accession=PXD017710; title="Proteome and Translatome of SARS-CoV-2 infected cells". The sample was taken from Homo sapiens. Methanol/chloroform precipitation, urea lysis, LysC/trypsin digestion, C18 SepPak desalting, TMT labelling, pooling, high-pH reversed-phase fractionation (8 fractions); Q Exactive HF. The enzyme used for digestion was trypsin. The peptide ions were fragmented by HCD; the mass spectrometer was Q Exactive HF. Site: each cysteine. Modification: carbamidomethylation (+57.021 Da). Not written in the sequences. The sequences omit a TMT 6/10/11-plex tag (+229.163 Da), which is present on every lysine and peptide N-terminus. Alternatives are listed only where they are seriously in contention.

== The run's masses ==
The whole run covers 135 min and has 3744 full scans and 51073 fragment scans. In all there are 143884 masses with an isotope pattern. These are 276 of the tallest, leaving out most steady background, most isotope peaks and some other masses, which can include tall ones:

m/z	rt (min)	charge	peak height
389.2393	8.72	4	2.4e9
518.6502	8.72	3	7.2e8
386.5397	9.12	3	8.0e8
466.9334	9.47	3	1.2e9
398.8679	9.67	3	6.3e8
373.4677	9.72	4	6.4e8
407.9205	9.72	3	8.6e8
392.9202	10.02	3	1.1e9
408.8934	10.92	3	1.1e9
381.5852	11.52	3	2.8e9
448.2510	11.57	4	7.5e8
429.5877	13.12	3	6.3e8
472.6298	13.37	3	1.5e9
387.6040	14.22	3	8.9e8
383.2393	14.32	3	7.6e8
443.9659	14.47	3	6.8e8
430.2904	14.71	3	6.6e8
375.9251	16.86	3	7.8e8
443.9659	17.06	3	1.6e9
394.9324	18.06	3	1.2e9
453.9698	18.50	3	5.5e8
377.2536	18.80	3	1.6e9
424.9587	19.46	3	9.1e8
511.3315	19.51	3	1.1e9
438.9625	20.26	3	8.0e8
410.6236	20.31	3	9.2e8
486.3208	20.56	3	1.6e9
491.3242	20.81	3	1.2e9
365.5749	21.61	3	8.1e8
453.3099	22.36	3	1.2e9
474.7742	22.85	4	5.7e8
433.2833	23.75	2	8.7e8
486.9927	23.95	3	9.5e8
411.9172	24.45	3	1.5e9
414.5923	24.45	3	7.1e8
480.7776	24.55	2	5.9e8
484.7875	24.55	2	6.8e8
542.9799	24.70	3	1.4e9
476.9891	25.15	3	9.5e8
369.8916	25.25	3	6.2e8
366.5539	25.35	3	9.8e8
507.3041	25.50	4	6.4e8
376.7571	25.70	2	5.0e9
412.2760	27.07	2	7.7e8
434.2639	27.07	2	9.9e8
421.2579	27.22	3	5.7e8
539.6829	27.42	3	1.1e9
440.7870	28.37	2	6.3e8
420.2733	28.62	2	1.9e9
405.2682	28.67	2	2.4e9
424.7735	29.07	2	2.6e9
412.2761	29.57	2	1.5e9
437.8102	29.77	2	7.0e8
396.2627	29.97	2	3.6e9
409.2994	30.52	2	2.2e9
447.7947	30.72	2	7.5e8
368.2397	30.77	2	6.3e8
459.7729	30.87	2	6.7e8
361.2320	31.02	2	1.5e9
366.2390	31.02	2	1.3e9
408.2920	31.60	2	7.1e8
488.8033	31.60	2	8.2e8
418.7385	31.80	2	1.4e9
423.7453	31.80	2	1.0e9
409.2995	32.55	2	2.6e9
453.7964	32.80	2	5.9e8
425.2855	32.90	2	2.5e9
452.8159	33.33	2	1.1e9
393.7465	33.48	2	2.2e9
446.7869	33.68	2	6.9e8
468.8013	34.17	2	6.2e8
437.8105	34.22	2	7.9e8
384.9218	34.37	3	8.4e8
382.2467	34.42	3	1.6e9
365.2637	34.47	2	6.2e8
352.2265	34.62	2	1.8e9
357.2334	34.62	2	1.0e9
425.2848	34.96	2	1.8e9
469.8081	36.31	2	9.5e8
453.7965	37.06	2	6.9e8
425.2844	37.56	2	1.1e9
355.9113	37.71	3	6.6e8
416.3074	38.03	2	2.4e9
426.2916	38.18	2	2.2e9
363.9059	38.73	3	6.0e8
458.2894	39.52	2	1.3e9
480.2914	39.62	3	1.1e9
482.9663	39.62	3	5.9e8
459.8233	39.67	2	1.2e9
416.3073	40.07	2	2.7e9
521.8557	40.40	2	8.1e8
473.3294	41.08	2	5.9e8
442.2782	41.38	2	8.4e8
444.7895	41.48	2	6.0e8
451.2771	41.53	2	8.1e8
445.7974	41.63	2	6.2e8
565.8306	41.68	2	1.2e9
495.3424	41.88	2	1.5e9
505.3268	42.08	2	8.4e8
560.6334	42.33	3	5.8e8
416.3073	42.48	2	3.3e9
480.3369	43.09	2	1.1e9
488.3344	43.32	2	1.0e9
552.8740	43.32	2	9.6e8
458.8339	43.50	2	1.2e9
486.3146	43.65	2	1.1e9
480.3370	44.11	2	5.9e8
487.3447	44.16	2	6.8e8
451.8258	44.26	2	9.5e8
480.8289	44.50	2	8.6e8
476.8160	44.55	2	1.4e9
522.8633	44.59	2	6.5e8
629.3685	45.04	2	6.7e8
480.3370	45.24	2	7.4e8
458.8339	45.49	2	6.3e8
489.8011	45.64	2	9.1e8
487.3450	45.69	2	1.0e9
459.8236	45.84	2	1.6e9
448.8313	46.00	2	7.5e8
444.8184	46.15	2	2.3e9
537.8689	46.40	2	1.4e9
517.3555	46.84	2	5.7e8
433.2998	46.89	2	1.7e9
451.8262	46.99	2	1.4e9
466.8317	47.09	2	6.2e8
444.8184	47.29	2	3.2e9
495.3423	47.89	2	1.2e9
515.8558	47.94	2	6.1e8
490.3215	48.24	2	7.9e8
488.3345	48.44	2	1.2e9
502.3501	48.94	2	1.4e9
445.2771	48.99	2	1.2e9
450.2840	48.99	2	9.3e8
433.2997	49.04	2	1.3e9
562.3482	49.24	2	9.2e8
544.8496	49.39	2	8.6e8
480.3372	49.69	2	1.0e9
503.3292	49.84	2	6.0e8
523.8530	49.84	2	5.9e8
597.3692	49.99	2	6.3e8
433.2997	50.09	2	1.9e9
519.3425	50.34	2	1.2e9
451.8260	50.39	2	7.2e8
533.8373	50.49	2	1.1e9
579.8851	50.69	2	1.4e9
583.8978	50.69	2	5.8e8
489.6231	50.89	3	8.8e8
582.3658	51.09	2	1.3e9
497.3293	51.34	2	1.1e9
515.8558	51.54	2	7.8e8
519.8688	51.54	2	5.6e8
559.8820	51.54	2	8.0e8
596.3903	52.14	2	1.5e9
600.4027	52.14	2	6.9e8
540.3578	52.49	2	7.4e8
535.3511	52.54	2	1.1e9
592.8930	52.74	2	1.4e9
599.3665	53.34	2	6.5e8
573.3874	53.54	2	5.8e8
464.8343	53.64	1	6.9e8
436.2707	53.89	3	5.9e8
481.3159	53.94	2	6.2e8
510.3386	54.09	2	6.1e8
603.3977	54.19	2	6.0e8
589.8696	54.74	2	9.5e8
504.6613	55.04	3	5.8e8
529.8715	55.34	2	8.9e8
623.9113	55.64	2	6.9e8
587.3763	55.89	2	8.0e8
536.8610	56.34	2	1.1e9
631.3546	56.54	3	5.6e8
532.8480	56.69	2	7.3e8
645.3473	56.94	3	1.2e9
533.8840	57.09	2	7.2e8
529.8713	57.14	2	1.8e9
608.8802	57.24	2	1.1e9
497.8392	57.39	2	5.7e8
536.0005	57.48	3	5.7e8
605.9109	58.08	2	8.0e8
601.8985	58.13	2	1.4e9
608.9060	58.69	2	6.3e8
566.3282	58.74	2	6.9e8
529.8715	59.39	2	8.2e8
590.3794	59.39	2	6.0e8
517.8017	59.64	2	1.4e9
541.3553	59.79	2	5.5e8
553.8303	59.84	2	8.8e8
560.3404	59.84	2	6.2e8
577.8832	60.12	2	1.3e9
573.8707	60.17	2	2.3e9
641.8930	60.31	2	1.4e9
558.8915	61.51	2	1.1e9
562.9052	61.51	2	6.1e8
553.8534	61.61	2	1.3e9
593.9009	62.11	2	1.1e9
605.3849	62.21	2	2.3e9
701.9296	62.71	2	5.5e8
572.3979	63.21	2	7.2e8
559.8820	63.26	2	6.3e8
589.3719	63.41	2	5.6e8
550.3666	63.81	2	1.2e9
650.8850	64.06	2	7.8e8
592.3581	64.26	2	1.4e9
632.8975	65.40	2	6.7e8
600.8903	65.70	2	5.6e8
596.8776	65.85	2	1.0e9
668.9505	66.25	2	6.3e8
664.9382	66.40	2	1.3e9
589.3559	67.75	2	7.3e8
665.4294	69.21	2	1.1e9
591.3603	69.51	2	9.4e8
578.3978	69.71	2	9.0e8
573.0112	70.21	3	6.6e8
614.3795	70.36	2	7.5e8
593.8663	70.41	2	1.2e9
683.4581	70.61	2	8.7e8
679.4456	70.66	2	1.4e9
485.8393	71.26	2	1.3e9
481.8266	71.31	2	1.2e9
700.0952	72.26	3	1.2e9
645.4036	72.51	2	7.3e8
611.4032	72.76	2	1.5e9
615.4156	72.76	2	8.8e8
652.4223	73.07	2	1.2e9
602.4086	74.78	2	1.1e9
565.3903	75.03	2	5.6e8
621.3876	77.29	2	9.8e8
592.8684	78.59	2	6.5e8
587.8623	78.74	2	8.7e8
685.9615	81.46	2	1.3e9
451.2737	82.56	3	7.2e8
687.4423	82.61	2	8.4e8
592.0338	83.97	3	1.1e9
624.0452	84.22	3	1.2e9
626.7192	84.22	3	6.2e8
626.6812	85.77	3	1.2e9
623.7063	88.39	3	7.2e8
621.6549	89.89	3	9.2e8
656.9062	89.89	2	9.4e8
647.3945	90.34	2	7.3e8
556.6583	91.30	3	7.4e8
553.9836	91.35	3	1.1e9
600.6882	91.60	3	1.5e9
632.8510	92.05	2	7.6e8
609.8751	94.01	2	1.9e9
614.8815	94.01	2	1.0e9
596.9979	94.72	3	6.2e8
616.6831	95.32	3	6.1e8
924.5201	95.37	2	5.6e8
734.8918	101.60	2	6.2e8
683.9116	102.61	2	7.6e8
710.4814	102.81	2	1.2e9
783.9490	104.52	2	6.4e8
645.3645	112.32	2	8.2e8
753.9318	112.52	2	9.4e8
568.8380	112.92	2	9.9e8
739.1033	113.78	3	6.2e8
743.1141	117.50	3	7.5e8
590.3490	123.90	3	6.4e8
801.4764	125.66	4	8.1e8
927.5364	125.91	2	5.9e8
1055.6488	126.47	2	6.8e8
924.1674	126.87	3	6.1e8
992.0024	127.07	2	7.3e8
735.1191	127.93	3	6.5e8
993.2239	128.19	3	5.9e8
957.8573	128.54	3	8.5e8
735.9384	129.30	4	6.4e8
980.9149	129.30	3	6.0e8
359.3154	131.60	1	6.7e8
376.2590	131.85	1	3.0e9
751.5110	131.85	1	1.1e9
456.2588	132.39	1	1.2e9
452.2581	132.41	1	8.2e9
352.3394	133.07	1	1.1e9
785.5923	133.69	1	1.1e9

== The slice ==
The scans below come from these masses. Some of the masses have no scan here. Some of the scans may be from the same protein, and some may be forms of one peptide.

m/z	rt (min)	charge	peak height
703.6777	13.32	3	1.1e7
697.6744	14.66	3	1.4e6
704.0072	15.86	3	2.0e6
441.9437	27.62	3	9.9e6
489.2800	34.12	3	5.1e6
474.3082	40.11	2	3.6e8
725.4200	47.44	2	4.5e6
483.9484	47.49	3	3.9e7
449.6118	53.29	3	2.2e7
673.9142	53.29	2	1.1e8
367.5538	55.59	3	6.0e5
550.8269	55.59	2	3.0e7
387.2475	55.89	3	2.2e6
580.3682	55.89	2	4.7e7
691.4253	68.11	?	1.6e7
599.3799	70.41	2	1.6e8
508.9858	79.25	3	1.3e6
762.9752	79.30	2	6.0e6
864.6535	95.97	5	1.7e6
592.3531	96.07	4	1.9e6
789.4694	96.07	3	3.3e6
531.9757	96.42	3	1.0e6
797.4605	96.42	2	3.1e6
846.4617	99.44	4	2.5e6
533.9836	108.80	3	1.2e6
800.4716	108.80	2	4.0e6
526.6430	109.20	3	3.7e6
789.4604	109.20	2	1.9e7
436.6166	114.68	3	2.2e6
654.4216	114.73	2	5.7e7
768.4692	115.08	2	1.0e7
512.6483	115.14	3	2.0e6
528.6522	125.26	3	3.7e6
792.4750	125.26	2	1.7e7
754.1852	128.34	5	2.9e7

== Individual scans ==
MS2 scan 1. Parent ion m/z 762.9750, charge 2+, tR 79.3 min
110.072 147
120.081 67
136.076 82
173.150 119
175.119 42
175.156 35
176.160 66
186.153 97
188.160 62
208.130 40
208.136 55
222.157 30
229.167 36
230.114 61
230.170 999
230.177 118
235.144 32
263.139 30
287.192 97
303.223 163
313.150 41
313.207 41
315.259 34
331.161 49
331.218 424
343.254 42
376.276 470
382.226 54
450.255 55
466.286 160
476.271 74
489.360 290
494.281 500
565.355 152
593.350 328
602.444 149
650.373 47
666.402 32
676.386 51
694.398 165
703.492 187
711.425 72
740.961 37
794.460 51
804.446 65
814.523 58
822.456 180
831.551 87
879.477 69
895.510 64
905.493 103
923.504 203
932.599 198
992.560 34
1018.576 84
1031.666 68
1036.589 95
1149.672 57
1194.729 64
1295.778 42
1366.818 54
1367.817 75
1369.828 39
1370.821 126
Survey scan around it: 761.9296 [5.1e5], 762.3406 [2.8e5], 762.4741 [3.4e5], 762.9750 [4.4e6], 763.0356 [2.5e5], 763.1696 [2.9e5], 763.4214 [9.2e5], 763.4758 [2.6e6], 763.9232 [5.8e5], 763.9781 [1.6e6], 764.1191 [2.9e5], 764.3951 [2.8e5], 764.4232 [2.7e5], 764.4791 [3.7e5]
Peptide call: TYVTQTLLK
Estimated confidence: 99%
From: Origin recognition complex subunit 5 (ORC5, O43913)
Ion assignments: 136.076 -> Y immonium, 230.114 -> TQ internal, 230.170 -> tag ion, 235.144 -> YV-CO internal, 263.139 -> YV internal, 303.223 -> a1, 313.150 -> TQT-H2O internal, 331.161 -> TQT internal, 331.218 -> b1, 376.276 -> y1, 466.286 -> a2, 476.271 -> b2-H2O, 489.360 -> y2, 494.281 -> b2, 565.355 -> a3, 593.350 -> b3, 602.444 -> y3, 666.402 -> a4, 676.386 -> b4-H2O, 694.398 -> b4, 703.492 -> y4, 794.460 -> a5, 804.446 -> b5-H2O, 814.523 -> y5-NH3, 822.456 -> b5, 831.551 -> y5, 895.510 -> a6, 905.493 -> b6-H2O, 923.504 -> b6, 932.599 -> y6, 1018.576 -> b7-H2O, 1031.666 -> y7, 1036.589 -> b7, 1149.672 -> b8, 1194.729 -> y8

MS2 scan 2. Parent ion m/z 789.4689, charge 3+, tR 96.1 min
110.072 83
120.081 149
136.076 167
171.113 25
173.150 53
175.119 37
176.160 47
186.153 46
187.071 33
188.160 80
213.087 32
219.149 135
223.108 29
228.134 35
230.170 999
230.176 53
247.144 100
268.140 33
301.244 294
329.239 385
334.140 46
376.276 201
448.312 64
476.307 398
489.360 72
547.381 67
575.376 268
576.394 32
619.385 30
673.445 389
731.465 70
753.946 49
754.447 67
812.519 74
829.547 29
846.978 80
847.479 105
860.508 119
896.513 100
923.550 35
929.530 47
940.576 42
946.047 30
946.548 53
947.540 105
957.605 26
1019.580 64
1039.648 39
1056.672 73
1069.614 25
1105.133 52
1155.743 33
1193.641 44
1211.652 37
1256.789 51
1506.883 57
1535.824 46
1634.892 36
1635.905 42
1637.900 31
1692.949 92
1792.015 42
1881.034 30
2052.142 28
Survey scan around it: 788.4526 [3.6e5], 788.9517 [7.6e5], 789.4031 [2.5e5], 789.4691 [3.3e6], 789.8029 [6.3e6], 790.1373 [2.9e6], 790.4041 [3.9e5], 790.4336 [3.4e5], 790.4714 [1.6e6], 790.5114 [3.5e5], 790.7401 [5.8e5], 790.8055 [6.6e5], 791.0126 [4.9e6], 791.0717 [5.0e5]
Peptide call: VFVVGESYTVVQRPSLK
Estimated confidence: 99%
From: Inositol-tetrakisphosphate 1-kinase (ITPK1, Q13572)
Ion assignments: 120.081 -> F immonium, 136.076 -> Y immonium, 187.071 -> GE internal, 219.149 -> FV-CO internal, 228.134 -> VQ internal, 230.170 -> tag ion, 247.144 -> FV internal, 301.244 -> a1, 329.239 -> b1, 376.276 -> y1, 448.312 -> a2, 476.307 -> b2, 489.360 -> y2, 547.381 -> a3, 575.376 -> b3, 576.394 -> y3, 673.445 -> y4, 731.465 -> b5, 753.946 -> y11²⁺, 754.447 -> y11²⁺ isotope, 812.519 -> y5-NH3, 829.547 -> y5, 846.978 -> y13²⁺, 847.479 -> b13²⁺, 860.508 -> b6, 896.513 -> y14²⁺, 929.530 -> b7-H2O, 940.576 -> y6-NH3, 946.047 -> y15²⁺, 946.548 -> y15²⁺ isotope, 947.540 -> b7, 957.605 -> y6, 1019.580 -> y16²⁺, 1039.648 -> y7-NH3, 1056.672 -> y7, 1155.743 -> y8, 1193.641 -> b9-H2O, 1211.652 -> b9, 1256.789 -> y9, 1506.883 -> y11, 1692.949 -> y13, 1792.015 -> y14

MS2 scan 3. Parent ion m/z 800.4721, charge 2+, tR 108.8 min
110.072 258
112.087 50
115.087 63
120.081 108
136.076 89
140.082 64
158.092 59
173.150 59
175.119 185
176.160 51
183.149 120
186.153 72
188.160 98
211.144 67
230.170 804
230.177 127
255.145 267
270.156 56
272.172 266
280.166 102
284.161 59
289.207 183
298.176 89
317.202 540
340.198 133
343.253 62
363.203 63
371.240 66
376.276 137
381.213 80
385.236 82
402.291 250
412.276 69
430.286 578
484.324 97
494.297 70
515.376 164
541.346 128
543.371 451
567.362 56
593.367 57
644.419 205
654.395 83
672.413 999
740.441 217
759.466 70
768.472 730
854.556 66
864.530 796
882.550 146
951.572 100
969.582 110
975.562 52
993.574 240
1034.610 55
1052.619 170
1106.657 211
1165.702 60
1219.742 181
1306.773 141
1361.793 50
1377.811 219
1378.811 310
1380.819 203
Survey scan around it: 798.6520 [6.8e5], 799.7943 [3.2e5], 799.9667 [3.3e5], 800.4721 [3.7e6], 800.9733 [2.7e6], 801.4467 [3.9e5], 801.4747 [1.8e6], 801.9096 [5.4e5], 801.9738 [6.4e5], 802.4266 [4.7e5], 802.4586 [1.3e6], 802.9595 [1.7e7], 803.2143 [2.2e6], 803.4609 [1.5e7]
Peptide call: SLIEPISM[Oxidation]IVPR
Estimated confidence: 99%
From: Coronin-2A (CORO2A, Q92828)
Ion assignments: 112.087 -> R-NH3 immonium, 158.092 -> y1-NH3, 175.119 -> y1, 183.149 -> PI-CO internal, 211.144 -> PI internal, 230.170 -> tag ion, 255.145 -> y2-NH3, 272.172 -> y2, 280.166 -> PIS-H2O internal, 289.207 -> a1, 298.176 -> PIS internal, 317.202 -> b1, 371.240 -> y3, 402.291 -> a2, 412.276 -> b2-H2O, 430.286 -> b2, 484.324 -> y4, 515.376 -> a3, 543.371 -> b3, 567.362 -> y5-CH4SO, 644.419 -> a4, 654.395 -> y6-CH4SO, 672.413 -> b4, 768.472 -> precursor-CH4SO²⁺, 854.556 -> a6, 864.530 -> y8-CH4SO, 882.550 -> b6, 951.572 -> b7-H2O, 969.582 -> b7, 993.574 -> y9-CH4SO, 1052.619 -> b8-CH4SO, 1106.657 -> y10-CH4SO, 1165.702 -> b9-CH4SO, 1219.742 -> y11-CH4SO

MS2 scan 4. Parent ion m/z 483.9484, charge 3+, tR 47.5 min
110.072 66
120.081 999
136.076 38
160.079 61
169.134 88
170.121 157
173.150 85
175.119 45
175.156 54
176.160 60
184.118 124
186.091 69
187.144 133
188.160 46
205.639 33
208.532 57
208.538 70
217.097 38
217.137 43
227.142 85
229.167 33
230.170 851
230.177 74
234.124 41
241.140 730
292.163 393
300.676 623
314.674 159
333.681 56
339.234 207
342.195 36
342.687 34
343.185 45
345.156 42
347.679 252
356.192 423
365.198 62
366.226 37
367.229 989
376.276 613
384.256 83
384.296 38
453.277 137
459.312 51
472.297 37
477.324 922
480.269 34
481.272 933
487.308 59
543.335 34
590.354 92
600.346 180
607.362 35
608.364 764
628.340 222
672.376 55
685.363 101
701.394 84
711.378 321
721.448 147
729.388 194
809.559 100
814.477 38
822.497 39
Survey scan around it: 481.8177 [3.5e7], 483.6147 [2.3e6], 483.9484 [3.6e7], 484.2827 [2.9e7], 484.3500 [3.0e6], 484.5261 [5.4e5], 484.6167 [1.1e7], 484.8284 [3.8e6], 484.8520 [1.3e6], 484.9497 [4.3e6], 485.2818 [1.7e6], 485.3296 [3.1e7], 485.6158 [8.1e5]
Peptide call: HNFTIMTK
Estimated confidence: 99%
From: Calcium-binding protein 39 (CAB39, Q9Y376)
Ion assignments: 110.072 -> H immonium, 120.081 -> F immonium, 184.118 -> b1²⁺, 230.170 -> tag ion, 241.140 -> b2²⁺, 314.674 -> b3²⁺, 339.234 -> a1, 356.192 -> b4-H2O²⁺, 365.198 -> b4²⁺, 367.229 -> b1, 376.276 -> y1, 453.277 -> a2, 459.312 -> y2-H2O, 477.324 -> y2, 481.272 -> b2, 590.354 -> y3-H2O, 600.346 -> a3, 608.364 -> y3, 628.340 -> b3, 701.394 -> a4, 711.378 -> b4-H2O, 721.448 -> y4, 729.388 -> b4, 822.497 -> y5

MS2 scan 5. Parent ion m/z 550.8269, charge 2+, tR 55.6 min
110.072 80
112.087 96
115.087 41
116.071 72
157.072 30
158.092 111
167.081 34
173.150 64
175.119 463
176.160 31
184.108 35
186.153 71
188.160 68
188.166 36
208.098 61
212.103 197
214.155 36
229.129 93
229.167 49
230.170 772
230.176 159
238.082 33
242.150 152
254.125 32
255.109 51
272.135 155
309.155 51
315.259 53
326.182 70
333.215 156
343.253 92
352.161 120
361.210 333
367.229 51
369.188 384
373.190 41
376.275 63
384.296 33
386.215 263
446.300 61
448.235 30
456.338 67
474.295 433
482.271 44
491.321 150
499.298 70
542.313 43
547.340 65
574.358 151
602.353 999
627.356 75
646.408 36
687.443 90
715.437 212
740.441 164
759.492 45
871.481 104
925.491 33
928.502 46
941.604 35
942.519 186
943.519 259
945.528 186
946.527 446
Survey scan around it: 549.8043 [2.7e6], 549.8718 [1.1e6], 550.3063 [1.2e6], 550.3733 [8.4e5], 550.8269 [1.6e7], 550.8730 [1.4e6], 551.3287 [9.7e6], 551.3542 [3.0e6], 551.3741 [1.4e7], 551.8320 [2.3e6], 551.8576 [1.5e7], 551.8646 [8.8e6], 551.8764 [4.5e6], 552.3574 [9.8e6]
Peptide call: MLQIPNR
Estimated confidence: 98%
From: Large ribosomal subunit protein bL17m (MRPL17, Q9NRX2)
Ion assignments: 112.087 -> R-NH3 immonium, 158.092 -> y1-NH3, 175.119 -> y1, 184.108 -> PN-CO internal, 212.103 -> PN internal, 214.155 -> LQ-CO internal, 230.170 -> tag ion, 242.150 -> LQ internal, 272.135 -> y2-NH3, 333.215 -> a1, 361.210 -> b1, 369.188 -> y3-NH3, 386.215 -> y3, 446.300 -> a2, 474.295 -> b2, 482.271 -> y4-NH3, 499.298 -> y4, 542.313 -> precursor-NH3²⁺, 574.358 -> a3, 602.353 -> b3, 627.356 -> y5, 687.443 -> a4, 715.437 -> b4, 740.441 -> y6

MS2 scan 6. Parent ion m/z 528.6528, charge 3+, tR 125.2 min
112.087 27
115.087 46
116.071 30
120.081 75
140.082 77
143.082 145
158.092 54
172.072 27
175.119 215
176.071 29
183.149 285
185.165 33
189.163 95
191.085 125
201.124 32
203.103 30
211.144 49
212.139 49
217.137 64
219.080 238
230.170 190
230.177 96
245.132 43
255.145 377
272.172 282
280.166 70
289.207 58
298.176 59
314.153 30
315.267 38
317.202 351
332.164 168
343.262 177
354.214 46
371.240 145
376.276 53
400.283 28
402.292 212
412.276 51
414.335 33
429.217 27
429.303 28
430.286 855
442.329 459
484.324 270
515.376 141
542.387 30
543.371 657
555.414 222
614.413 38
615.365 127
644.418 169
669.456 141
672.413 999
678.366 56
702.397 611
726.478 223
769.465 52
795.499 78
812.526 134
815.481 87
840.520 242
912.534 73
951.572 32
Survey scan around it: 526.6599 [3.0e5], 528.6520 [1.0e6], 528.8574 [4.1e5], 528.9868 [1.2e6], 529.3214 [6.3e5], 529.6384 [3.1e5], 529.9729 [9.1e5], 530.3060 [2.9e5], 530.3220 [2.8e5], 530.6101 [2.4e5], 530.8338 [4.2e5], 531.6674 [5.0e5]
Relative to scan 3, this peptide measures about 15.99 Da lighter. Recurring here: scan 3's b1, b2, b3, b4, y1, y2, y3 and y4.
Peptide call: SLIEPISMIVPR
Estimated confidence: 99%
From: Coronin-2A (CORO2A, Q92828)
Ion assignments: 112.087 -> R-NH3 immonium, 158.092 -> y1-NH3, 175.119 -> y1, 183.149 -> PI-CO internal, 191.085 -> SM-CO internal, 201.124 -> IS internal, 211.144 -> PI internal, 217.137 -> MI-CO internal, 219.080 -> SM internal, 230.170 -> tag ion, 245.132 -> MI internal, 255.145 -> y2-NH3, 272.172 -> y2, 280.166 -> PIS-H2O internal, 289.207 -> a1, 298.176 -> PIS internal, 314.153 -> ISM-H2O internal, 317.202 -> b1, 332.164 -> ISM internal, 354.214 -> y3-NH3, 371.240 -> y3, 402.292 -> a2, 412.276 -> b2-H2O, 429.217 -> PISM internal, 430.286 -> b2, 484.324 -> y4, 515.376 -> a3, 543.371 -> b3, 615.365 -> y5, 644.418 -> a4, 672.413 -> b4, 702.397 -> y6, 769.465 -> b5, 815.481 -> y7, 912.534 -> y8, 951.572 -> b7-H2O

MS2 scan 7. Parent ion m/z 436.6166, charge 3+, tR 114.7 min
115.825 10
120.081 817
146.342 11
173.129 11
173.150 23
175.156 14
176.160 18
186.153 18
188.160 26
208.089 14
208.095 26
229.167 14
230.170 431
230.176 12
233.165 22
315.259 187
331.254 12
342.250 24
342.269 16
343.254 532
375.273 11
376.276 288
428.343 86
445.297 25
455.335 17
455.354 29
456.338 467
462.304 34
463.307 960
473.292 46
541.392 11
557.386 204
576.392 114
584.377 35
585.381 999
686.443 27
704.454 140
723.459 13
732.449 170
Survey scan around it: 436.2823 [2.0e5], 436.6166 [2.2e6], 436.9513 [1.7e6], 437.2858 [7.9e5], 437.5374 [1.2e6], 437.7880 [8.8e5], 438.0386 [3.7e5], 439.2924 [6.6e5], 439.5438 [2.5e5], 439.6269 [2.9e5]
Peptide call: LIEFLSK
Estimated confidence: 99%
From: Calcium-binding protein 39 (CAB39, Q9Y376)
Ion assignments: 120.081 -> F immonium, 230.170 -> tag ion, 315.259 -> a1, 343.254 -> b1, 376.276 -> y1, 428.343 -> a2, 445.297 -> y2-H2O, 456.338 -> b2, 463.307 -> y2, 557.386 -> a3, 576.392 -> y3, 585.381 -> b3, 704.454 -> a4, 723.459 -> y4, 732.449 -> b4

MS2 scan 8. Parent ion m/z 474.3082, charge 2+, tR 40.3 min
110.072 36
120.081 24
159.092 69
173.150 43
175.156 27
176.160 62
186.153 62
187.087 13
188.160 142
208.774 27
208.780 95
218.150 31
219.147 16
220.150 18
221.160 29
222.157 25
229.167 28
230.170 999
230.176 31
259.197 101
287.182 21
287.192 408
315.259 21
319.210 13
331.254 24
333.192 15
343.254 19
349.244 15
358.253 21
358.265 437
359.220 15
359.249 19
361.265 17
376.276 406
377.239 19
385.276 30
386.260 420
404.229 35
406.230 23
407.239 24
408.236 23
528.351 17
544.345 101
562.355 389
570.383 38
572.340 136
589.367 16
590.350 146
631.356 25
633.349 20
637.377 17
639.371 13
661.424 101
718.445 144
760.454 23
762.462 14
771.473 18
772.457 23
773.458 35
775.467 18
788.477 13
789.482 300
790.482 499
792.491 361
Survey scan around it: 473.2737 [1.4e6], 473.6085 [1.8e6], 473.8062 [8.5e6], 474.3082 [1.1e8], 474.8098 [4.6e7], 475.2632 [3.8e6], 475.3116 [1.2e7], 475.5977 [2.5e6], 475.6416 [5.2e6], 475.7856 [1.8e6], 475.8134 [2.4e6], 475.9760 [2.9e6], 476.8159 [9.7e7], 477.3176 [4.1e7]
Peptide call: no peptide assigned

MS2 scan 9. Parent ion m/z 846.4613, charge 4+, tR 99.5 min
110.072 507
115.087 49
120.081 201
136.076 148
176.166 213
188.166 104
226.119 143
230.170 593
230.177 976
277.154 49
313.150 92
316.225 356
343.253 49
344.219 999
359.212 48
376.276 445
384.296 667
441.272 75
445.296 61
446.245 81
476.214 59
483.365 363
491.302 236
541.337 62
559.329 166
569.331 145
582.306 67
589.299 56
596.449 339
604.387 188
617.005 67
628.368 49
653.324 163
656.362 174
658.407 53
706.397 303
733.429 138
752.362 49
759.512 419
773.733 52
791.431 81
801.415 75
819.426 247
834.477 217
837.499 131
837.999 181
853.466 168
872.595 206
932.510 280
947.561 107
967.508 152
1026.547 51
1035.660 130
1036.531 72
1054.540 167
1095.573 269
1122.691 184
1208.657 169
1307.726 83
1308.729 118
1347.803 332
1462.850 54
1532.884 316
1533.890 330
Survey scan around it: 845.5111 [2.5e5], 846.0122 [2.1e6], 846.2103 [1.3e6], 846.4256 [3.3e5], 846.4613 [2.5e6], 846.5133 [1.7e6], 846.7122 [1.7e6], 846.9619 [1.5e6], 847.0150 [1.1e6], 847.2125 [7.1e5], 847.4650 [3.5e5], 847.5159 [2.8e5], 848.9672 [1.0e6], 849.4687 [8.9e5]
Peptide call: ESIFFNSHNVSKPESSSVLTELDK selected as M+1
Estimated confidence: 99%
From: Inositol-tetrakisphosphate 1-kinase (ITPK1, Q13572)
Ion assignments: 110.072 -> H immonium, 120.081 -> F immonium, 230.170 -> tag ion, 359.212 -> b1, 376.276 -> y1, 446.245 -> b2, 491.302 -> y2, 559.329 -> b3, 604.387 -> y3, 617.005 -> b12³⁺, 653.324 -> b9²⁺, 658.407 -> NVSK internal, 706.397 -> b4, 733.429 -> y4, 834.477 -> y5, 853.466 -> b5, 947.561 -> y6, 967.508 -> b6, 1026.547 -> a7, 1036.531 -> b7-H2O, 1054.540 -> b7, 1307.726 -> y10, 1308.729 -> y10 isotope

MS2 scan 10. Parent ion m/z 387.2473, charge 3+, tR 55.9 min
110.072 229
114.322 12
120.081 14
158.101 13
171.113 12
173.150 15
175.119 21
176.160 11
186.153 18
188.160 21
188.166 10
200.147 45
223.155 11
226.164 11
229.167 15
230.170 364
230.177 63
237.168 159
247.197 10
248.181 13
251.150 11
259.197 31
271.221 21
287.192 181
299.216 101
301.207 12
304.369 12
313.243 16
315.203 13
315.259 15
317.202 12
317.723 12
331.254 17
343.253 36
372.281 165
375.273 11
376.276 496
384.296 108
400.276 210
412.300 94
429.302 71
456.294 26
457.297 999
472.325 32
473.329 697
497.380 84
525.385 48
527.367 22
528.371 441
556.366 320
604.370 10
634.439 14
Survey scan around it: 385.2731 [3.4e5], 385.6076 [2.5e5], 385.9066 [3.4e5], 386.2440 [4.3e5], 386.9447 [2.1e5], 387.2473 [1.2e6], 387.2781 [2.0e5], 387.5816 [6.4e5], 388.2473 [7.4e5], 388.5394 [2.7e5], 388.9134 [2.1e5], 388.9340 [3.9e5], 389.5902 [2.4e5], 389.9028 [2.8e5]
Peptide call: GIGVMPK
Estimated confidence: 95%
From: Coronin-2A (CORO2A, Q92828) (or a close relative)
Ion assignments: 171.113 -> IG internal, 230.170 -> tag ion, 237.168 -> y2²⁺, 259.197 -> a1, 287.192 -> b1, 372.281 -> a2, 376.276 -> y1, 400.276 -> b2, 429.302 -> a3, 457.297 -> b3, 473.329 -> y2, 528.371 -> a4, 556.366 -> b4, 604.370 -> y3

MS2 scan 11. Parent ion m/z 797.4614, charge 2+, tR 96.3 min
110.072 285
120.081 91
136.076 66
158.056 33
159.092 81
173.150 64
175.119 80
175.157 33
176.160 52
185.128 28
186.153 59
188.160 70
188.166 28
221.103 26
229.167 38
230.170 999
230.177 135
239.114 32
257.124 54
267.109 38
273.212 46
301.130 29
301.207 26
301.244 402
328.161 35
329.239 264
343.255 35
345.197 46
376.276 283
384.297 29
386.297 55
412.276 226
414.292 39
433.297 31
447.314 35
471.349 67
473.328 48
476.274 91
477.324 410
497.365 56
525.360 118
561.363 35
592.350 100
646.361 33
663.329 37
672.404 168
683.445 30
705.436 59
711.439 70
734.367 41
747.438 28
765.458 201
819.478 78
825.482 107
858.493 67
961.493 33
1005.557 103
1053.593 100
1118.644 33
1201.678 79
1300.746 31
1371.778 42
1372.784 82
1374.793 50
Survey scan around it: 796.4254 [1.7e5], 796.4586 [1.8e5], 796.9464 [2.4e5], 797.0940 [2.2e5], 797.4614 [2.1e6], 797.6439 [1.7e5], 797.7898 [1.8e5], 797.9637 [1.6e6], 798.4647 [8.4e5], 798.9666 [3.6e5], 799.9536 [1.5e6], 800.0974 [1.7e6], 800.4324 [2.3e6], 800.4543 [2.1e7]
Peptide call: VM[Oxidation]IWNLDTK
Estimated confidence: 99%
From: Coronin-2A (CORO2A, Q92828)
Ion assignments: 159.092 -> W immonium, 230.170 -> tag ion, 301.244 -> a1, 329.239 -> b1, 376.276 -> y1, 412.276 -> b2-CH4SO, 476.274 -> b2, 477.324 -> y2, 525.360 -> b3-CH4SO, 561.363 -> a3, 592.350 -> y3, 705.436 -> y4, 711.439 -> b4-CH4SO, 765.458 -> precursor-CH4SO²⁺, 819.478 -> y5, 825.482 -> b5-CH4SO, 1005.557 -> y6, 1053.593 -> b7-CH4SO, 1118.644 -> y7, 1201.678 -> y8-CH4SO

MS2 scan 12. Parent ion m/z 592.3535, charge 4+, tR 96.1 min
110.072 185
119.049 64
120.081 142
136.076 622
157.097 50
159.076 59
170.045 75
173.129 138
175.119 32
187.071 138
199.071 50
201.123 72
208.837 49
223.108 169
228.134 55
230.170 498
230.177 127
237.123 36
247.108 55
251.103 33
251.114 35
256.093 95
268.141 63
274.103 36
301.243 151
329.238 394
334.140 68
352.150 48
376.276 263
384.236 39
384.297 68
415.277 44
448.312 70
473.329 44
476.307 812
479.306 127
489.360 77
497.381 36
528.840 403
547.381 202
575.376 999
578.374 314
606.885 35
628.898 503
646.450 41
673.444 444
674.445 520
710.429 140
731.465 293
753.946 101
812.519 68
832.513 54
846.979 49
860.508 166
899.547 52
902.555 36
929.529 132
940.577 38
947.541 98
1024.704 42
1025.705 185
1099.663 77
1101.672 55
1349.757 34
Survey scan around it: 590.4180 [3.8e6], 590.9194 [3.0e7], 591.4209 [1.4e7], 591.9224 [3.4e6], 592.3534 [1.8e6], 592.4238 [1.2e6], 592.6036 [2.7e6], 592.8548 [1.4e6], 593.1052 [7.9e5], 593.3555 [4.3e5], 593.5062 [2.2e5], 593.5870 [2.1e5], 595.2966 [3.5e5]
The same neutral mass as scan 2, at another charge and at about the same time. Shared peaks include scan 2's b5, b6, b7, y1, y2, y4, y11²⁺ and y13²⁺.
Peptide call: VFVVGESYTVVQRPSLK
Estimated confidence: 99%
From: Inositol-tetrakisphosphate 1-kinase (ITPK1, Q13572)
Ion assignments: 120.081 -> F immonium, 136.076 -> Y immonium, 157.097 -> VG internal, 159.076 -> GE-CO internal, 173.129 -> TV-CO internal, 187.071 -> GE internal, 201.123 -> TV internal, 223.108 -> SY-CO internal, 228.134 -> VQ internal, 230.170 -> tag ion, 251.103 -> SY internal, 256.093 -> GES-H2O internal, 274.103 -> GES internal, 301.243 -> a1, 329.238 -> b1, 334.140 -> SYT-H2O internal, 352.150 -> SYT internal, 376.276 -> y1, 384.236 -> VQR internal, 415.277 -> y5²⁺, 448.312 -> a2, 476.307 -> b2, 479.306 -> y6²⁺, 489.360 -> y2, 528.840 -> y7²⁺, 547.381 -> a3, 575.376 -> b3, 578.374 -> y8²⁺, 628.898 -> y9²⁺, 646.450 -> a4, 673.444 -> y4, 674.445 -> b4, 710.429 -> y10²⁺, 731.465 -> b5, 753.946 -> y11²⁺, 812.519 -> y5-NH3, 832.513 -> a6, 846.979 -> y13²⁺, 860.508 -> b6, 929.529 -> b7-H2O, 940.577 -> y6-NH3, 947.541 -> b7

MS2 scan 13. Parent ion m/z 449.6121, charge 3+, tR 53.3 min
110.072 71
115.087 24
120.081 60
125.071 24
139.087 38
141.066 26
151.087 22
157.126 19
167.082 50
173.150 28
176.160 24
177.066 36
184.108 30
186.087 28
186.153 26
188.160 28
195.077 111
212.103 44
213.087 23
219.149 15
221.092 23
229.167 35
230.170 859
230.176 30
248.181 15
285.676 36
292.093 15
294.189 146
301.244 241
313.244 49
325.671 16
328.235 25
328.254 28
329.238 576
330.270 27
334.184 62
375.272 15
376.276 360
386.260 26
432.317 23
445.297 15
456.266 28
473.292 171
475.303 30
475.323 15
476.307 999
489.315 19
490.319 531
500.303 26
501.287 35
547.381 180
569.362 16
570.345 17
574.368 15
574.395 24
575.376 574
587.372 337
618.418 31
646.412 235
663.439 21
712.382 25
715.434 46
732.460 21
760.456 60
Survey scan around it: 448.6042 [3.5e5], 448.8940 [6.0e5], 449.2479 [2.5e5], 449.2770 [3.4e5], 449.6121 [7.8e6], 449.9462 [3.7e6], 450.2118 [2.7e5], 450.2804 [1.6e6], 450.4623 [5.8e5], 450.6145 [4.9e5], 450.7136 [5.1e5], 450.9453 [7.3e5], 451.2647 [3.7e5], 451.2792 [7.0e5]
Peptide call: VFVANPNK
Estimated confidence: 99%
From: Calcium-binding protein 39 (CAB39, Q9Y376)
Ion assignments: 120.081 -> F immonium, 184.108 -> NP-CO internal, 186.087 -> AN internal, 212.103 -> NP internal, 230.170 -> tag ion, 285.676 -> y3-NH3²⁺, 294.189 -> y3²⁺, 301.244 -> a1, 329.238 -> b1, 376.276 -> y1, 473.292 -> y2-NH3, 476.307 -> b2, 490.319 -> y2, 501.287 -> y7-NH3²⁺, 547.381 -> a3, 569.362 -> y3-H2O, 570.345 -> y3-NH3, 575.376 -> b3, 587.372 -> y3, 618.418 -> a4, 646.412 -> b4, 732.460 -> a5, 760.456 -> b5

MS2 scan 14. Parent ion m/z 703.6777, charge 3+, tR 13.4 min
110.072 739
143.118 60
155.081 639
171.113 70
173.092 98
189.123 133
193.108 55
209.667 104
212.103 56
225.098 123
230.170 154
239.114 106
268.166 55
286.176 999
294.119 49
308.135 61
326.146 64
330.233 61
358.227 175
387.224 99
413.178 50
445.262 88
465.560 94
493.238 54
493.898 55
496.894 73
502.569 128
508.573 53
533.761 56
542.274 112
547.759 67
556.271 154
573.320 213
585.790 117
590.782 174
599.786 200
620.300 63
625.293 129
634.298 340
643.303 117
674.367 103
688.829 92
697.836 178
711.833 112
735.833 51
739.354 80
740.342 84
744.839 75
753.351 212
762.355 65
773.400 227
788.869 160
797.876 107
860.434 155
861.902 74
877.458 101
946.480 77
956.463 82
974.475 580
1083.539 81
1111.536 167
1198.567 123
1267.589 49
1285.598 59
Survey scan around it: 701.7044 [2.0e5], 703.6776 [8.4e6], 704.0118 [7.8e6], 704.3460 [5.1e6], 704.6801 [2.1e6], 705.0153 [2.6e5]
Peptide call: QSQEASNHSSHTAQTPGI
Estimated confidence: 99%
From: Large ribosomal subunit protein bL17m (MRPL17, Q9NRX2)
Ion assignments: 110.072 -> H immonium, 155.081 -> PG internal, 171.113 -> y2-H2O, 173.092 -> TA internal, 189.123 -> y2, 225.098 -> HS internal, 230.170 -> tag ion, 239.114 -> HT internal, 268.166 -> y3-H2O, 286.176 -> y3, 308.135 -> SHT-H2O internal, 326.146 -> SHT internal, 330.233 -> a1, 358.227 -> b1, 387.224 -> y4, 413.178 -> SSHT internal, 445.262 -> b2, 547.759 -> b8-NH3²⁺, 556.271 -> b8²⁺, 573.320 -> b3, 590.782 -> b9-H2O²⁺, 599.786 -> b9²⁺, 634.298 -> b10-H2O²⁺, 643.303 -> b10²⁺, 711.833 -> b11²⁺, 753.351 -> b12-H2O²⁺, 762.355 -> b12²⁺, 773.400 -> b5, 788.869 -> b13-H2O²⁺, 797.876 -> b13²⁺, 860.434 -> b6, 861.902 -> b14²⁺, 946.480 -> a7, 956.463 -> b7-H2O, 974.475 -> b7, 1083.539 -> a8, 1111.536 -> b8, 1198.567 -> b9, 1267.589 -> b10-H2O, 1285.598 -> b10

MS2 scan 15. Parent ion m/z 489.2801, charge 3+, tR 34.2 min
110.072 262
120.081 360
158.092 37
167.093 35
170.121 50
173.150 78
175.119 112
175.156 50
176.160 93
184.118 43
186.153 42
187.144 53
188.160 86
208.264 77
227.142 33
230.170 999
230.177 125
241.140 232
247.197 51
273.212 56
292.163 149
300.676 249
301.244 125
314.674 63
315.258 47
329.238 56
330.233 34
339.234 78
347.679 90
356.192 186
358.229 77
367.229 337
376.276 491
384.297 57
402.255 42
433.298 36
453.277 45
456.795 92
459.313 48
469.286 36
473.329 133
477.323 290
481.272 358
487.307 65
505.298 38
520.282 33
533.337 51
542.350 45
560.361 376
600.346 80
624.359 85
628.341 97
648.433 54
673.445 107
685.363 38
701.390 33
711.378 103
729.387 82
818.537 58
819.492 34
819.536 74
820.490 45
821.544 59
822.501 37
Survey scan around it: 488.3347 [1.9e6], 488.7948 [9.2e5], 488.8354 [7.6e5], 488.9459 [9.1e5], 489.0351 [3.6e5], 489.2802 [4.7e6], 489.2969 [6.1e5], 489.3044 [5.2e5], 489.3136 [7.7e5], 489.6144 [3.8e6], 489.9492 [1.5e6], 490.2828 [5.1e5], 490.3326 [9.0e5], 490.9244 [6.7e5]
Against scan 4, the neutral mass is about 16.00 Da heavier. Recurring here: that scan's b1²⁺, b2, b2²⁺, b3, b3²⁺, b4, y1 and y2. Moved by the same mass: that scan's y3 to 624.359.
Peptide call: HNFTIM[Oxidation]TK
Estimated confidence: 99%
From: Calcium-binding protein 39 (CAB39, Q9Y376)
Ion assignments: 110.072 -> H immonium, 120.081 -> F immonium, 184.118 -> b1²⁺, 230.170 -> tag ion, 241.140 -> b2²⁺, 314.674 -> b3²⁺, 339.234 -> a1, 356.192 -> b4-H2O²⁺, 367.229 -> b1, 376.276 -> y1, 453.277 -> a2, 459.313 -> y2-H2O, 477.323 -> y2, 481.272 -> b2, 560.361 -> y3-CH4SO, 600.346 -> a3, 624.359 -> y3, 628.341 -> b3, 673.445 -> y4-CH4SO, 701.390 -> a4, 711.378 -> b4-H2O, 729.387 -> b4

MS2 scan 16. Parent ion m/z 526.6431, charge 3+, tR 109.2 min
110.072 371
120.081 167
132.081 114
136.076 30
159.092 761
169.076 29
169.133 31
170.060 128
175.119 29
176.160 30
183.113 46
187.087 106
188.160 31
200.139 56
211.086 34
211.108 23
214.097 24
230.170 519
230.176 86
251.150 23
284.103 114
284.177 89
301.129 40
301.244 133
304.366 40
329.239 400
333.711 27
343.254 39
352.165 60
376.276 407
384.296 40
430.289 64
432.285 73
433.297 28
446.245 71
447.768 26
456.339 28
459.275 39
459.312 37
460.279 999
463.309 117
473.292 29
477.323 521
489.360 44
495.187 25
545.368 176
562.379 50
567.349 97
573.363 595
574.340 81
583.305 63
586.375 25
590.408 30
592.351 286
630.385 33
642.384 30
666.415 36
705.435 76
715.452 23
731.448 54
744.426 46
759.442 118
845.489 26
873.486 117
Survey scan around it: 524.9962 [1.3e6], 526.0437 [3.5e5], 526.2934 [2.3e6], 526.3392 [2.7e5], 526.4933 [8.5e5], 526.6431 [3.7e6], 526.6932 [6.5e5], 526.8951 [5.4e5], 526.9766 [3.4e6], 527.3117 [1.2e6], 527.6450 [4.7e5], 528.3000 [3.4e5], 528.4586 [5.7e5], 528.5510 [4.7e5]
Relative to scan 11, this peptide measures about 16.00 Da lighter. Recurring here: scan 11's b1, y1, y2, y3 and y4. Moved by the same mass: that scan's b2 to 460.279.
Peptide call: VMIWNLDTK
Estimated confidence: 99%
From: Coronin-2A (CORO2A, Q92828)
Ion assignments: 159.092 -> W immonium, 230.170 -> tag ion, 301.129 -> WN internal, 301.244 -> a1, 329.239 -> b1, 376.276 -> y1, 432.285 -> a2, 459.312 -> y2-H2O, 460.279 -> b2, 477.323 -> y2, 545.368 -> a3, 573.363 -> b3, 574.340 -> y3-H2O, 592.351 -> y3, 705.435 -> y4, 731.448 -> a4, 759.442 -> b4, 845.489 -> a5, 873.486 -> b5

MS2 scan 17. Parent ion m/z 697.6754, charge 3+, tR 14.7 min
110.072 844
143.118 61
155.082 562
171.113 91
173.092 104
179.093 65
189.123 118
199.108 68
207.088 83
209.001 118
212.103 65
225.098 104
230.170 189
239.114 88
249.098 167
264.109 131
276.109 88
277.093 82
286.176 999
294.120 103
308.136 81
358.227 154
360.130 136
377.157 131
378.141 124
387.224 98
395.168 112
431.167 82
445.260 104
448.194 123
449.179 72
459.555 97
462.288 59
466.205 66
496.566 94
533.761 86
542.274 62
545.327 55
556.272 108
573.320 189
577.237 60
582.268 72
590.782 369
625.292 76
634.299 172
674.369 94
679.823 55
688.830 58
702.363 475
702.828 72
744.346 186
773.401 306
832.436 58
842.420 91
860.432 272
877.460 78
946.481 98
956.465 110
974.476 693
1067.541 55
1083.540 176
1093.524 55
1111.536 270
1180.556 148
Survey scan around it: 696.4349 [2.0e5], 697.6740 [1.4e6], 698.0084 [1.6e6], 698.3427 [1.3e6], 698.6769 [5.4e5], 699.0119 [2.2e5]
Peptide call: not identified

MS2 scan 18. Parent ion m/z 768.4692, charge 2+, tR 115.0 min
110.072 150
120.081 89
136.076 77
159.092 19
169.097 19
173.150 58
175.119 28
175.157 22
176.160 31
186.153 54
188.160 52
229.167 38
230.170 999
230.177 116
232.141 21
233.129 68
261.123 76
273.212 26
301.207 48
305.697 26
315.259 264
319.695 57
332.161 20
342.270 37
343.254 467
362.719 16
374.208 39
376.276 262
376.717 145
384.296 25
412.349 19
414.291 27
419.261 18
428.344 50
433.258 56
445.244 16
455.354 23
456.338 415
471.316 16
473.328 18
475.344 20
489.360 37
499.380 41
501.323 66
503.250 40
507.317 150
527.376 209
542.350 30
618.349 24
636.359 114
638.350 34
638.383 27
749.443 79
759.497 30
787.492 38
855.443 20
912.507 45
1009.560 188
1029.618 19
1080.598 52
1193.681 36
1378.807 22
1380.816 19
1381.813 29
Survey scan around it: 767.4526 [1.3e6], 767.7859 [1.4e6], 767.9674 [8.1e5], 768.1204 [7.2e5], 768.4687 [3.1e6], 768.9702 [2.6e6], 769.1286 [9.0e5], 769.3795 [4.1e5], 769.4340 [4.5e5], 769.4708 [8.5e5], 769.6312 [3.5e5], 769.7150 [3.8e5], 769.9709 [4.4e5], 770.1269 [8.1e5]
Peptide call: ILAPYLEMK
Estimated confidence: 99%
From: THO complex subunit 1 (THOC1, Q96FV9)
Ion assignments: 136.076 -> Y immonium, 169.097 -> AP internal, 230.170 -> tag ion, 233.129 -> PY-CO internal, 261.123 -> PY internal, 315.259 -> a1, 332.161 -> APY internal, 343.254 -> b1, 374.208 -> PYL internal, 376.276 -> y1, 428.344 -> a2, 445.244 -> LAPY internal, 456.338 -> b2, 499.380 -> a3, 503.250 -> PYLE internal, 507.317 -> y2, 527.376 -> b3, 618.349 -> y3-H2O, 636.359 -> y3, 749.443 -> y4, 759.497 -> a5, 787.492 -> b5, 912.507 -> y5, 1009.560 -> y6, 1029.618 -> b7, 1080.598 -> y7, 1193.681 -> y8

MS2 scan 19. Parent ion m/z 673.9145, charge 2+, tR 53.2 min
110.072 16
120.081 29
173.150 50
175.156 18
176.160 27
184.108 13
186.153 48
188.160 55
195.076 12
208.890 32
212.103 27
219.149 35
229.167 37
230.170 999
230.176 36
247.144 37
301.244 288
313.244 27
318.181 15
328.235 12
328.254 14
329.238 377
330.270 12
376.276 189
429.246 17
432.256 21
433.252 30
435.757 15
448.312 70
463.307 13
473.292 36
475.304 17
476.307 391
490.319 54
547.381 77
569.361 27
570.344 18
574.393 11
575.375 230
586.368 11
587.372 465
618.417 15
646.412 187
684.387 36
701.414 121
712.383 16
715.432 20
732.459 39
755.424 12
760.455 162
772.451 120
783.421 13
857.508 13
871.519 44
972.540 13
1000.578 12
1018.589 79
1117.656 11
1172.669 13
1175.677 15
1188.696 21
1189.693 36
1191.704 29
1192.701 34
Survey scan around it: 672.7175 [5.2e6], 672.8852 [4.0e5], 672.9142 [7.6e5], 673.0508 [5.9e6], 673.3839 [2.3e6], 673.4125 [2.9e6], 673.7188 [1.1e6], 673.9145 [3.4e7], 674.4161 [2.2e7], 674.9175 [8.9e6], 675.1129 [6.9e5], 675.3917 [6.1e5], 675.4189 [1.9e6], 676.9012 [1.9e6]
Same neutral mass as scan 13, in a different charge state and at about the same time. Recurring here: that scan's b1, b2, b3, b4, b5, y1, y2 and y3.
Peptide call: VFVANPNK
Estimated confidence: 99%
From: Calcium-binding protein 39 (CAB39, Q9Y376)
Ion assignments: 120.081 -> F immonium, 184.108 -> NP-CO internal, 212.103 -> NP internal, 219.149 -> FV-CO internal, 230.170 -> tag ion, 247.144 -> FV internal, 301.244 -> a1, 318.181 -> FVA internal, 329.238 -> b1, 376.276 -> y1, 448.312 -> a2, 473.292 -> y2-NH3, 476.307 -> b2, 490.319 -> y2, 547.381 -> a3, 569.361 -> y3-H2O, 570.344 -> y3-NH3, 575.375 -> b3, 587.372 -> y3, 618.417 -> a4, 646.412 -> b4, 684.387 -> y4-NH3, 701.414 -> y4, 732.459 -> a5, 755.424 -> y5-NH3, 760.455 -> b5, 772.451 -> y5, 857.508 -> b6, 871.519 -> y6, 1018.589 -> y7

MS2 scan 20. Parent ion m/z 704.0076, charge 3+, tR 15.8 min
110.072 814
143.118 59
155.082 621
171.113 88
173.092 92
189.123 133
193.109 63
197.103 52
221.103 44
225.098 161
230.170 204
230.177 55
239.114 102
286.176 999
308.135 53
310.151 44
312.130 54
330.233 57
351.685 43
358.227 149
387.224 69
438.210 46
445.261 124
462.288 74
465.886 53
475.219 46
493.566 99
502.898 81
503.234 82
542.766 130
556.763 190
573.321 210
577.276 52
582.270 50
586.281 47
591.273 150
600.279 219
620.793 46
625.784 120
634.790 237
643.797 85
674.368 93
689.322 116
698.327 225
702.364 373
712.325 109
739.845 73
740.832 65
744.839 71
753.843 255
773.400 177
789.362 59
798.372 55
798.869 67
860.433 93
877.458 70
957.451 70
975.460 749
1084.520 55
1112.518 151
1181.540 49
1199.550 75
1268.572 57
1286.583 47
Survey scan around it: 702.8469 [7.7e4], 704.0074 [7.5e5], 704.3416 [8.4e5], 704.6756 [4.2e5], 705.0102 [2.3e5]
Relative to scan 14, this peptide measures about 0.99 Da heavier. The peaks in common include scan 14's b1, b2, b3, b5, b6, y2, y3 and y4. Shifted by that mass, divided by the ion's charge: that scan's b7 to 975.460, b8 to 1112.518, b8²⁺ to 556.763, b9 to 1199.550, b9²⁺ to 600.279.
Peptide call: QSQEASN[Deamidated]HSSHTAQTPGI
Estimated confidence: 99%
From: Large ribosomal subunit protein bL17m (MRPL17, Q9NRX2)
Ion assignments: 110.072 -> H immonium, 155.082 -> PG internal, 171.113 -> y2-H2O, 173.092 -> TA internal, 189.123 -> y2, 197.103 -> HS-CO internal, 221.103 -> HT-H2O internal, 225.098 -> HS internal, 230.170 -> tag ion, 239.114 -> HT internal, 286.176 -> y3, 310.151 -> HTA internal, 312.130 -> HSS internal, 330.233 -> a1, 358.227 -> b1, 387.224 -> y4, 438.210 -> HTAQ internal, 445.261 -> b2, 556.763 -> b8²⁺, 573.321 -> b3, 591.273 -> b9-H2O²⁺, 600.279 -> b9²⁺, 634.790 -> b10-H2O²⁺, 643.797 -> b10²⁺, 674.368 -> a4, 698.327 -> precursor-NH3³⁺, 702.364 -> b4, 712.325 -> b11²⁺, 753.843 -> b12-H2O²⁺, 773.400 -> b5, 789.362 -> b13-H2O²⁺, 798.372 -> b13²⁺, 798.869 -> b13²⁺ isotope, 860.433 -> b6, 957.451 -> b7-H2O, 975.460 -> b7, 1084.520 -> a8, 1112.518 -> b8, 1181.540 -> b9-H2O, 1199.550 -> b9, 1268.572 -> b10-H2O, 1286.583 -> b10

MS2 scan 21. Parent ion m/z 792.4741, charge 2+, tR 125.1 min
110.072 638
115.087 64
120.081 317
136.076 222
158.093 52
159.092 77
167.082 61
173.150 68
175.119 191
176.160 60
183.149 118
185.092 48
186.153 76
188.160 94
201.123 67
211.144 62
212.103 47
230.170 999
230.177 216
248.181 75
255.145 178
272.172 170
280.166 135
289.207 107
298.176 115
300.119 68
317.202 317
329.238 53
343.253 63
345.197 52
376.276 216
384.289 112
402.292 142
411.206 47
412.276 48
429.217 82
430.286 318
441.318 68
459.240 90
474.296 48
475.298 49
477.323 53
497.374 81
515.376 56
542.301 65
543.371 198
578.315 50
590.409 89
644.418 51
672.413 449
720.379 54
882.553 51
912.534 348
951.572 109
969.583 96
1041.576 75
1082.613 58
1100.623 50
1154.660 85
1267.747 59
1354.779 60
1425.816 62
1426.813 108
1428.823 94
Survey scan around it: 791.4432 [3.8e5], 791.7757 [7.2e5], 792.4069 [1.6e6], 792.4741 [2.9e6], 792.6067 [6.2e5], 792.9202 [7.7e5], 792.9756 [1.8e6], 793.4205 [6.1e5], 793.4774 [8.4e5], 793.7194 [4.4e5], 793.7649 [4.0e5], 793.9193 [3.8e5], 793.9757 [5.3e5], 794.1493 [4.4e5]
The same neutral mass as scan 6, at another charge and at about the same time. The peaks in common include scan 6's b1, b2, b3, b4, y1, y2 and y8.
Peptide call: SLIEPISMIVPR
Estimated confidence: 99%
From: Coronin-2A (CORO2A, Q92828)
Ion assignments: 158.093 -> y1-NH3, 175.119 -> y1, 230.170 -> tag ion, 255.145 -> y2-NH3, 272.172 -> y2, 280.166 -> PIS-H2O internal, 289.207 -> a1, 298.176 -> PIS internal, 317.202 -> b1, 402.292 -> a2, 412.276 -> b2-H2O, 429.217 -> PISM internal, 430.286 -> b2, 515.376 -> a3, 542.301 -> PISMI internal, 543.371 -> b3, 644.418 -> a4, 672.413 -> b4, 882.553 -> b6, 912.534 -> y8, 951.572 -> b7-H2O, 969.583 -> b7, 1041.576 -> y9, 1082.613 -> b8-H2O, 1100.623 -> b8, 1154.660 -> y10, 1267.747 -> y11

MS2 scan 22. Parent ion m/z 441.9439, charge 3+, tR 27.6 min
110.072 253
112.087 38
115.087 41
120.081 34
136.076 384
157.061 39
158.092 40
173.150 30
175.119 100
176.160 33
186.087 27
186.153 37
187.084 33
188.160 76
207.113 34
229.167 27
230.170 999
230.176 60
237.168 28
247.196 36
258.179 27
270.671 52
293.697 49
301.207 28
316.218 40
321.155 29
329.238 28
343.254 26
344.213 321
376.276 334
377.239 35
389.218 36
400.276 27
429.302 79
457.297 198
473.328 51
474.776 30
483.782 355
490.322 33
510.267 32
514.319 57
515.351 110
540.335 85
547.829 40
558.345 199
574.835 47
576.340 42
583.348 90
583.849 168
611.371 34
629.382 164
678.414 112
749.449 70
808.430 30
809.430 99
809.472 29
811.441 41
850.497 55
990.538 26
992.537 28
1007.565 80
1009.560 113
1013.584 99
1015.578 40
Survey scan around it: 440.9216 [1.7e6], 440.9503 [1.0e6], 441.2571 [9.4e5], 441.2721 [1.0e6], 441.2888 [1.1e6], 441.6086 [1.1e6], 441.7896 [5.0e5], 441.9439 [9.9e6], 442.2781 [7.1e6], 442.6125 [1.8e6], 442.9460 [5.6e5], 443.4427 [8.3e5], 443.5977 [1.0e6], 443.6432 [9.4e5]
Peptide call: NLTAYRK
Estimated confidence: 99%
From: Coronin-2A (CORO2A, Q92828)
Ion assignments: 112.087 -> R-NH3 immonium, 136.076 -> Y immonium, 230.170 -> tag ion, 258.179 -> y2-NH3²⁺, 316.218 -> a1, 344.213 -> b1, 376.276 -> y1, 429.302 -> a2, 457.297 -> b2, 474.776 -> b6²⁺, 515.351 -> y2-NH3, 540.335 -> b3-H2O, 558.345 -> b3, 611.371 -> b4-H2O, 629.382 -> b4, 678.414 -> y3-NH3, 749.449 -> y4-NH3, 850.497 -> y5-NH3

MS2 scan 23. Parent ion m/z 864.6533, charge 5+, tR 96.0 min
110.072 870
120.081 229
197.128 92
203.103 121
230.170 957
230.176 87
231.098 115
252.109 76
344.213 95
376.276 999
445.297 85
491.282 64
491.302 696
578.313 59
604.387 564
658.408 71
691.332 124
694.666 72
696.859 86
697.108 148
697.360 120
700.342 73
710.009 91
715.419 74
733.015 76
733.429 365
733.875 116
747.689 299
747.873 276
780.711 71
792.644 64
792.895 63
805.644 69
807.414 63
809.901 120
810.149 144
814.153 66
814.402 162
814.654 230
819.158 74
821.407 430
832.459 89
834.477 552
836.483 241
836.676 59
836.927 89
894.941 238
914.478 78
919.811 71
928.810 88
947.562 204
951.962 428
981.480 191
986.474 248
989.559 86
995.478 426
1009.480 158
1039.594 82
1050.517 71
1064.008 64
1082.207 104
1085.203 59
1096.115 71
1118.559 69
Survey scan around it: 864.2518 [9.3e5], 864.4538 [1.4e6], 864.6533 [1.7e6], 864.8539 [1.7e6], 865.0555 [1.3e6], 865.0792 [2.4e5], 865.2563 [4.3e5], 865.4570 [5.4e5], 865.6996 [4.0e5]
Peptide call: NFSAGTSDRESIFFNSHNVSKPESSSVLTELDK selected as M+2
Estimated confidence: 99%
From: Inositol-tetrakisphosphate 1-kinase (ITPK1, Q13572)
Ion assignments: 110.072 -> H immonium, 120.081 -> F immonium, 203.103 -> TE-CO internal, 230.170 -> tag ion, 231.098 -> TE internal, 252.109 -> HN internal, 344.213 -> b1, 376.276 -> y1, 445.297 -> SK internal, 491.282 -> b2, 491.302 -> y2, 578.313 -> b3, 604.387 -> y3, 658.408 -> NVSK internal, 691.332 -> b11²⁺, 715.419 -> y4-H2O, 733.429 -> y4, 747.689 -> b18³⁺, 747.873 -> b12²⁺, 780.711 -> b19³⁺, 807.414 -> b6, 821.407 -> b13²⁺, 834.477 -> y5, 894.941 -> b14²⁺, 928.810 -> b21³⁺, 947.562 -> y6, 951.962 -> b15²⁺, 981.480 -> a8, 986.474 -> b16-H2O²⁺, 989.559 -> y14²⁺, 995.478 -> b16²⁺, 1009.480 -> b8, 1064.008 -> b17²⁺, 1096.115 -> y16²⁺

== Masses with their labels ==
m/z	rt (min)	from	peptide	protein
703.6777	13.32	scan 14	QSQEASNHSSHTAQTPGI	MRPL17
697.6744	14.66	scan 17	no label	-
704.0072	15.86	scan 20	QSQEASN[Deamidated]HSSHTAQTPGI	MRPL17
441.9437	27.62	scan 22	NLTAYRK	CORO2A
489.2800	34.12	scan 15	HNFTIM[Oxidation]TK	CAB39
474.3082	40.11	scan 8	no label	-
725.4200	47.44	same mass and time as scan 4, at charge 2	HNFTIMTK	CAB39
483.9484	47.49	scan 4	HNFTIMTK	CAB39
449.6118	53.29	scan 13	VFVANPNK	CAB39
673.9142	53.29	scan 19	VFVANPNK	CAB39
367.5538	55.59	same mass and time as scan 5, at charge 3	MLQIPNR	MRPL17
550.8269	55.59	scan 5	MLQIPNR	MRPL17
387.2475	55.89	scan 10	GIGVMPK	CORO2A (or a close relative)
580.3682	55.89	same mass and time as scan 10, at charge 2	GIGVMPK	CORO2A (or a close relative)
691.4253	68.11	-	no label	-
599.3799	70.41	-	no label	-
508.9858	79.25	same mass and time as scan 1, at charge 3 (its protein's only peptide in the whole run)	TYVTQTLLK	ORC5 (rests on one peptide)
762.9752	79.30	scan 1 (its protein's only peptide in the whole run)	TYVTQTLLK	ORC5 (rests on one peptide)
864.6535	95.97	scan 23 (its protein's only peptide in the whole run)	NFSAGTSDRESIFFNSHNVSKPESSSVLTELDK selected as M+2	ITPK1 (rests on one peptide)
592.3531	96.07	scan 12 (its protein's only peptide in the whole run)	VFVVGESYTVVQRPSLK	ITPK1 (rests on one peptide)
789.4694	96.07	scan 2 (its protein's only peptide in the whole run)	VFVVGESYTVVQRPSLK	ITPK1 (rests on one peptide)
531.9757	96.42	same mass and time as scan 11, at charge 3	VM[Oxidation]IWNLDTK	CORO2A
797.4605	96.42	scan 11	VM[Oxidation]IWNLDTK	CORO2A
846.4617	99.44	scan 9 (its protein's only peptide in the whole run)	ESIFFNSHNVSKPESSSVLTELDK selected as M+1	ITPK1 (rests on one peptide)
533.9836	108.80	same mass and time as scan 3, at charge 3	SLIEPISM[Oxidation]IVPR	CORO2A
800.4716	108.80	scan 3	SLIEPISM[Oxidation]IVPR	CORO2A
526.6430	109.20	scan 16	VMIWNLDTK	CORO2A
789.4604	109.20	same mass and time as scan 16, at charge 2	VMIWNLDTK	CORO2A
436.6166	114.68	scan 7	LIEFLSK	CAB39
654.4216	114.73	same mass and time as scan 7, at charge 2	LIEFLSK	CAB39
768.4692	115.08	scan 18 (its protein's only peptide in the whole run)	ILAPYLEMK	THOC1 (rests on one peptide)
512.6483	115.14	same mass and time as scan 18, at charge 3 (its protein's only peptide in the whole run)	ILAPYLEMK	THOC1 (rests on one peptide)
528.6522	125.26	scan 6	SLIEPISMIVPR	CORO2A
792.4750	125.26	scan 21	SLIEPISMIVPR	CORO2A
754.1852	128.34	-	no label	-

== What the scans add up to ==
- Scans 2, 9, 12 and 23: 3 peptides of Inositol-tetrakisphosphate 1-kinase (ITPK1, Q13572). These scans cover residues 200-249 of its 414 residues.
- Scans 3, 6, 10, 11, 16, 21 and 22: 4 peptides of Coronin-2A (CORO2A, Q92828). These scans cover residues 120-126, 157-165, 321-327 and 348-359 of its 525 residues. 1 of the peptides could also come from a close relative.
- Scans 4, 7, 13, 15 and 19: 3 peptides of Calcium-binding protein 39 (CAB39, Q9Y376). These scans cover residues 241-248, 280-287 and 302-308 of its 341 residues.
- Scans 5, 14 and 20: 2 peptides of Large ribosomal subunit protein bL17m (MRPL17, Q9NRX2). These scans cover residues 107-113 and 158-175 of its 175 residues.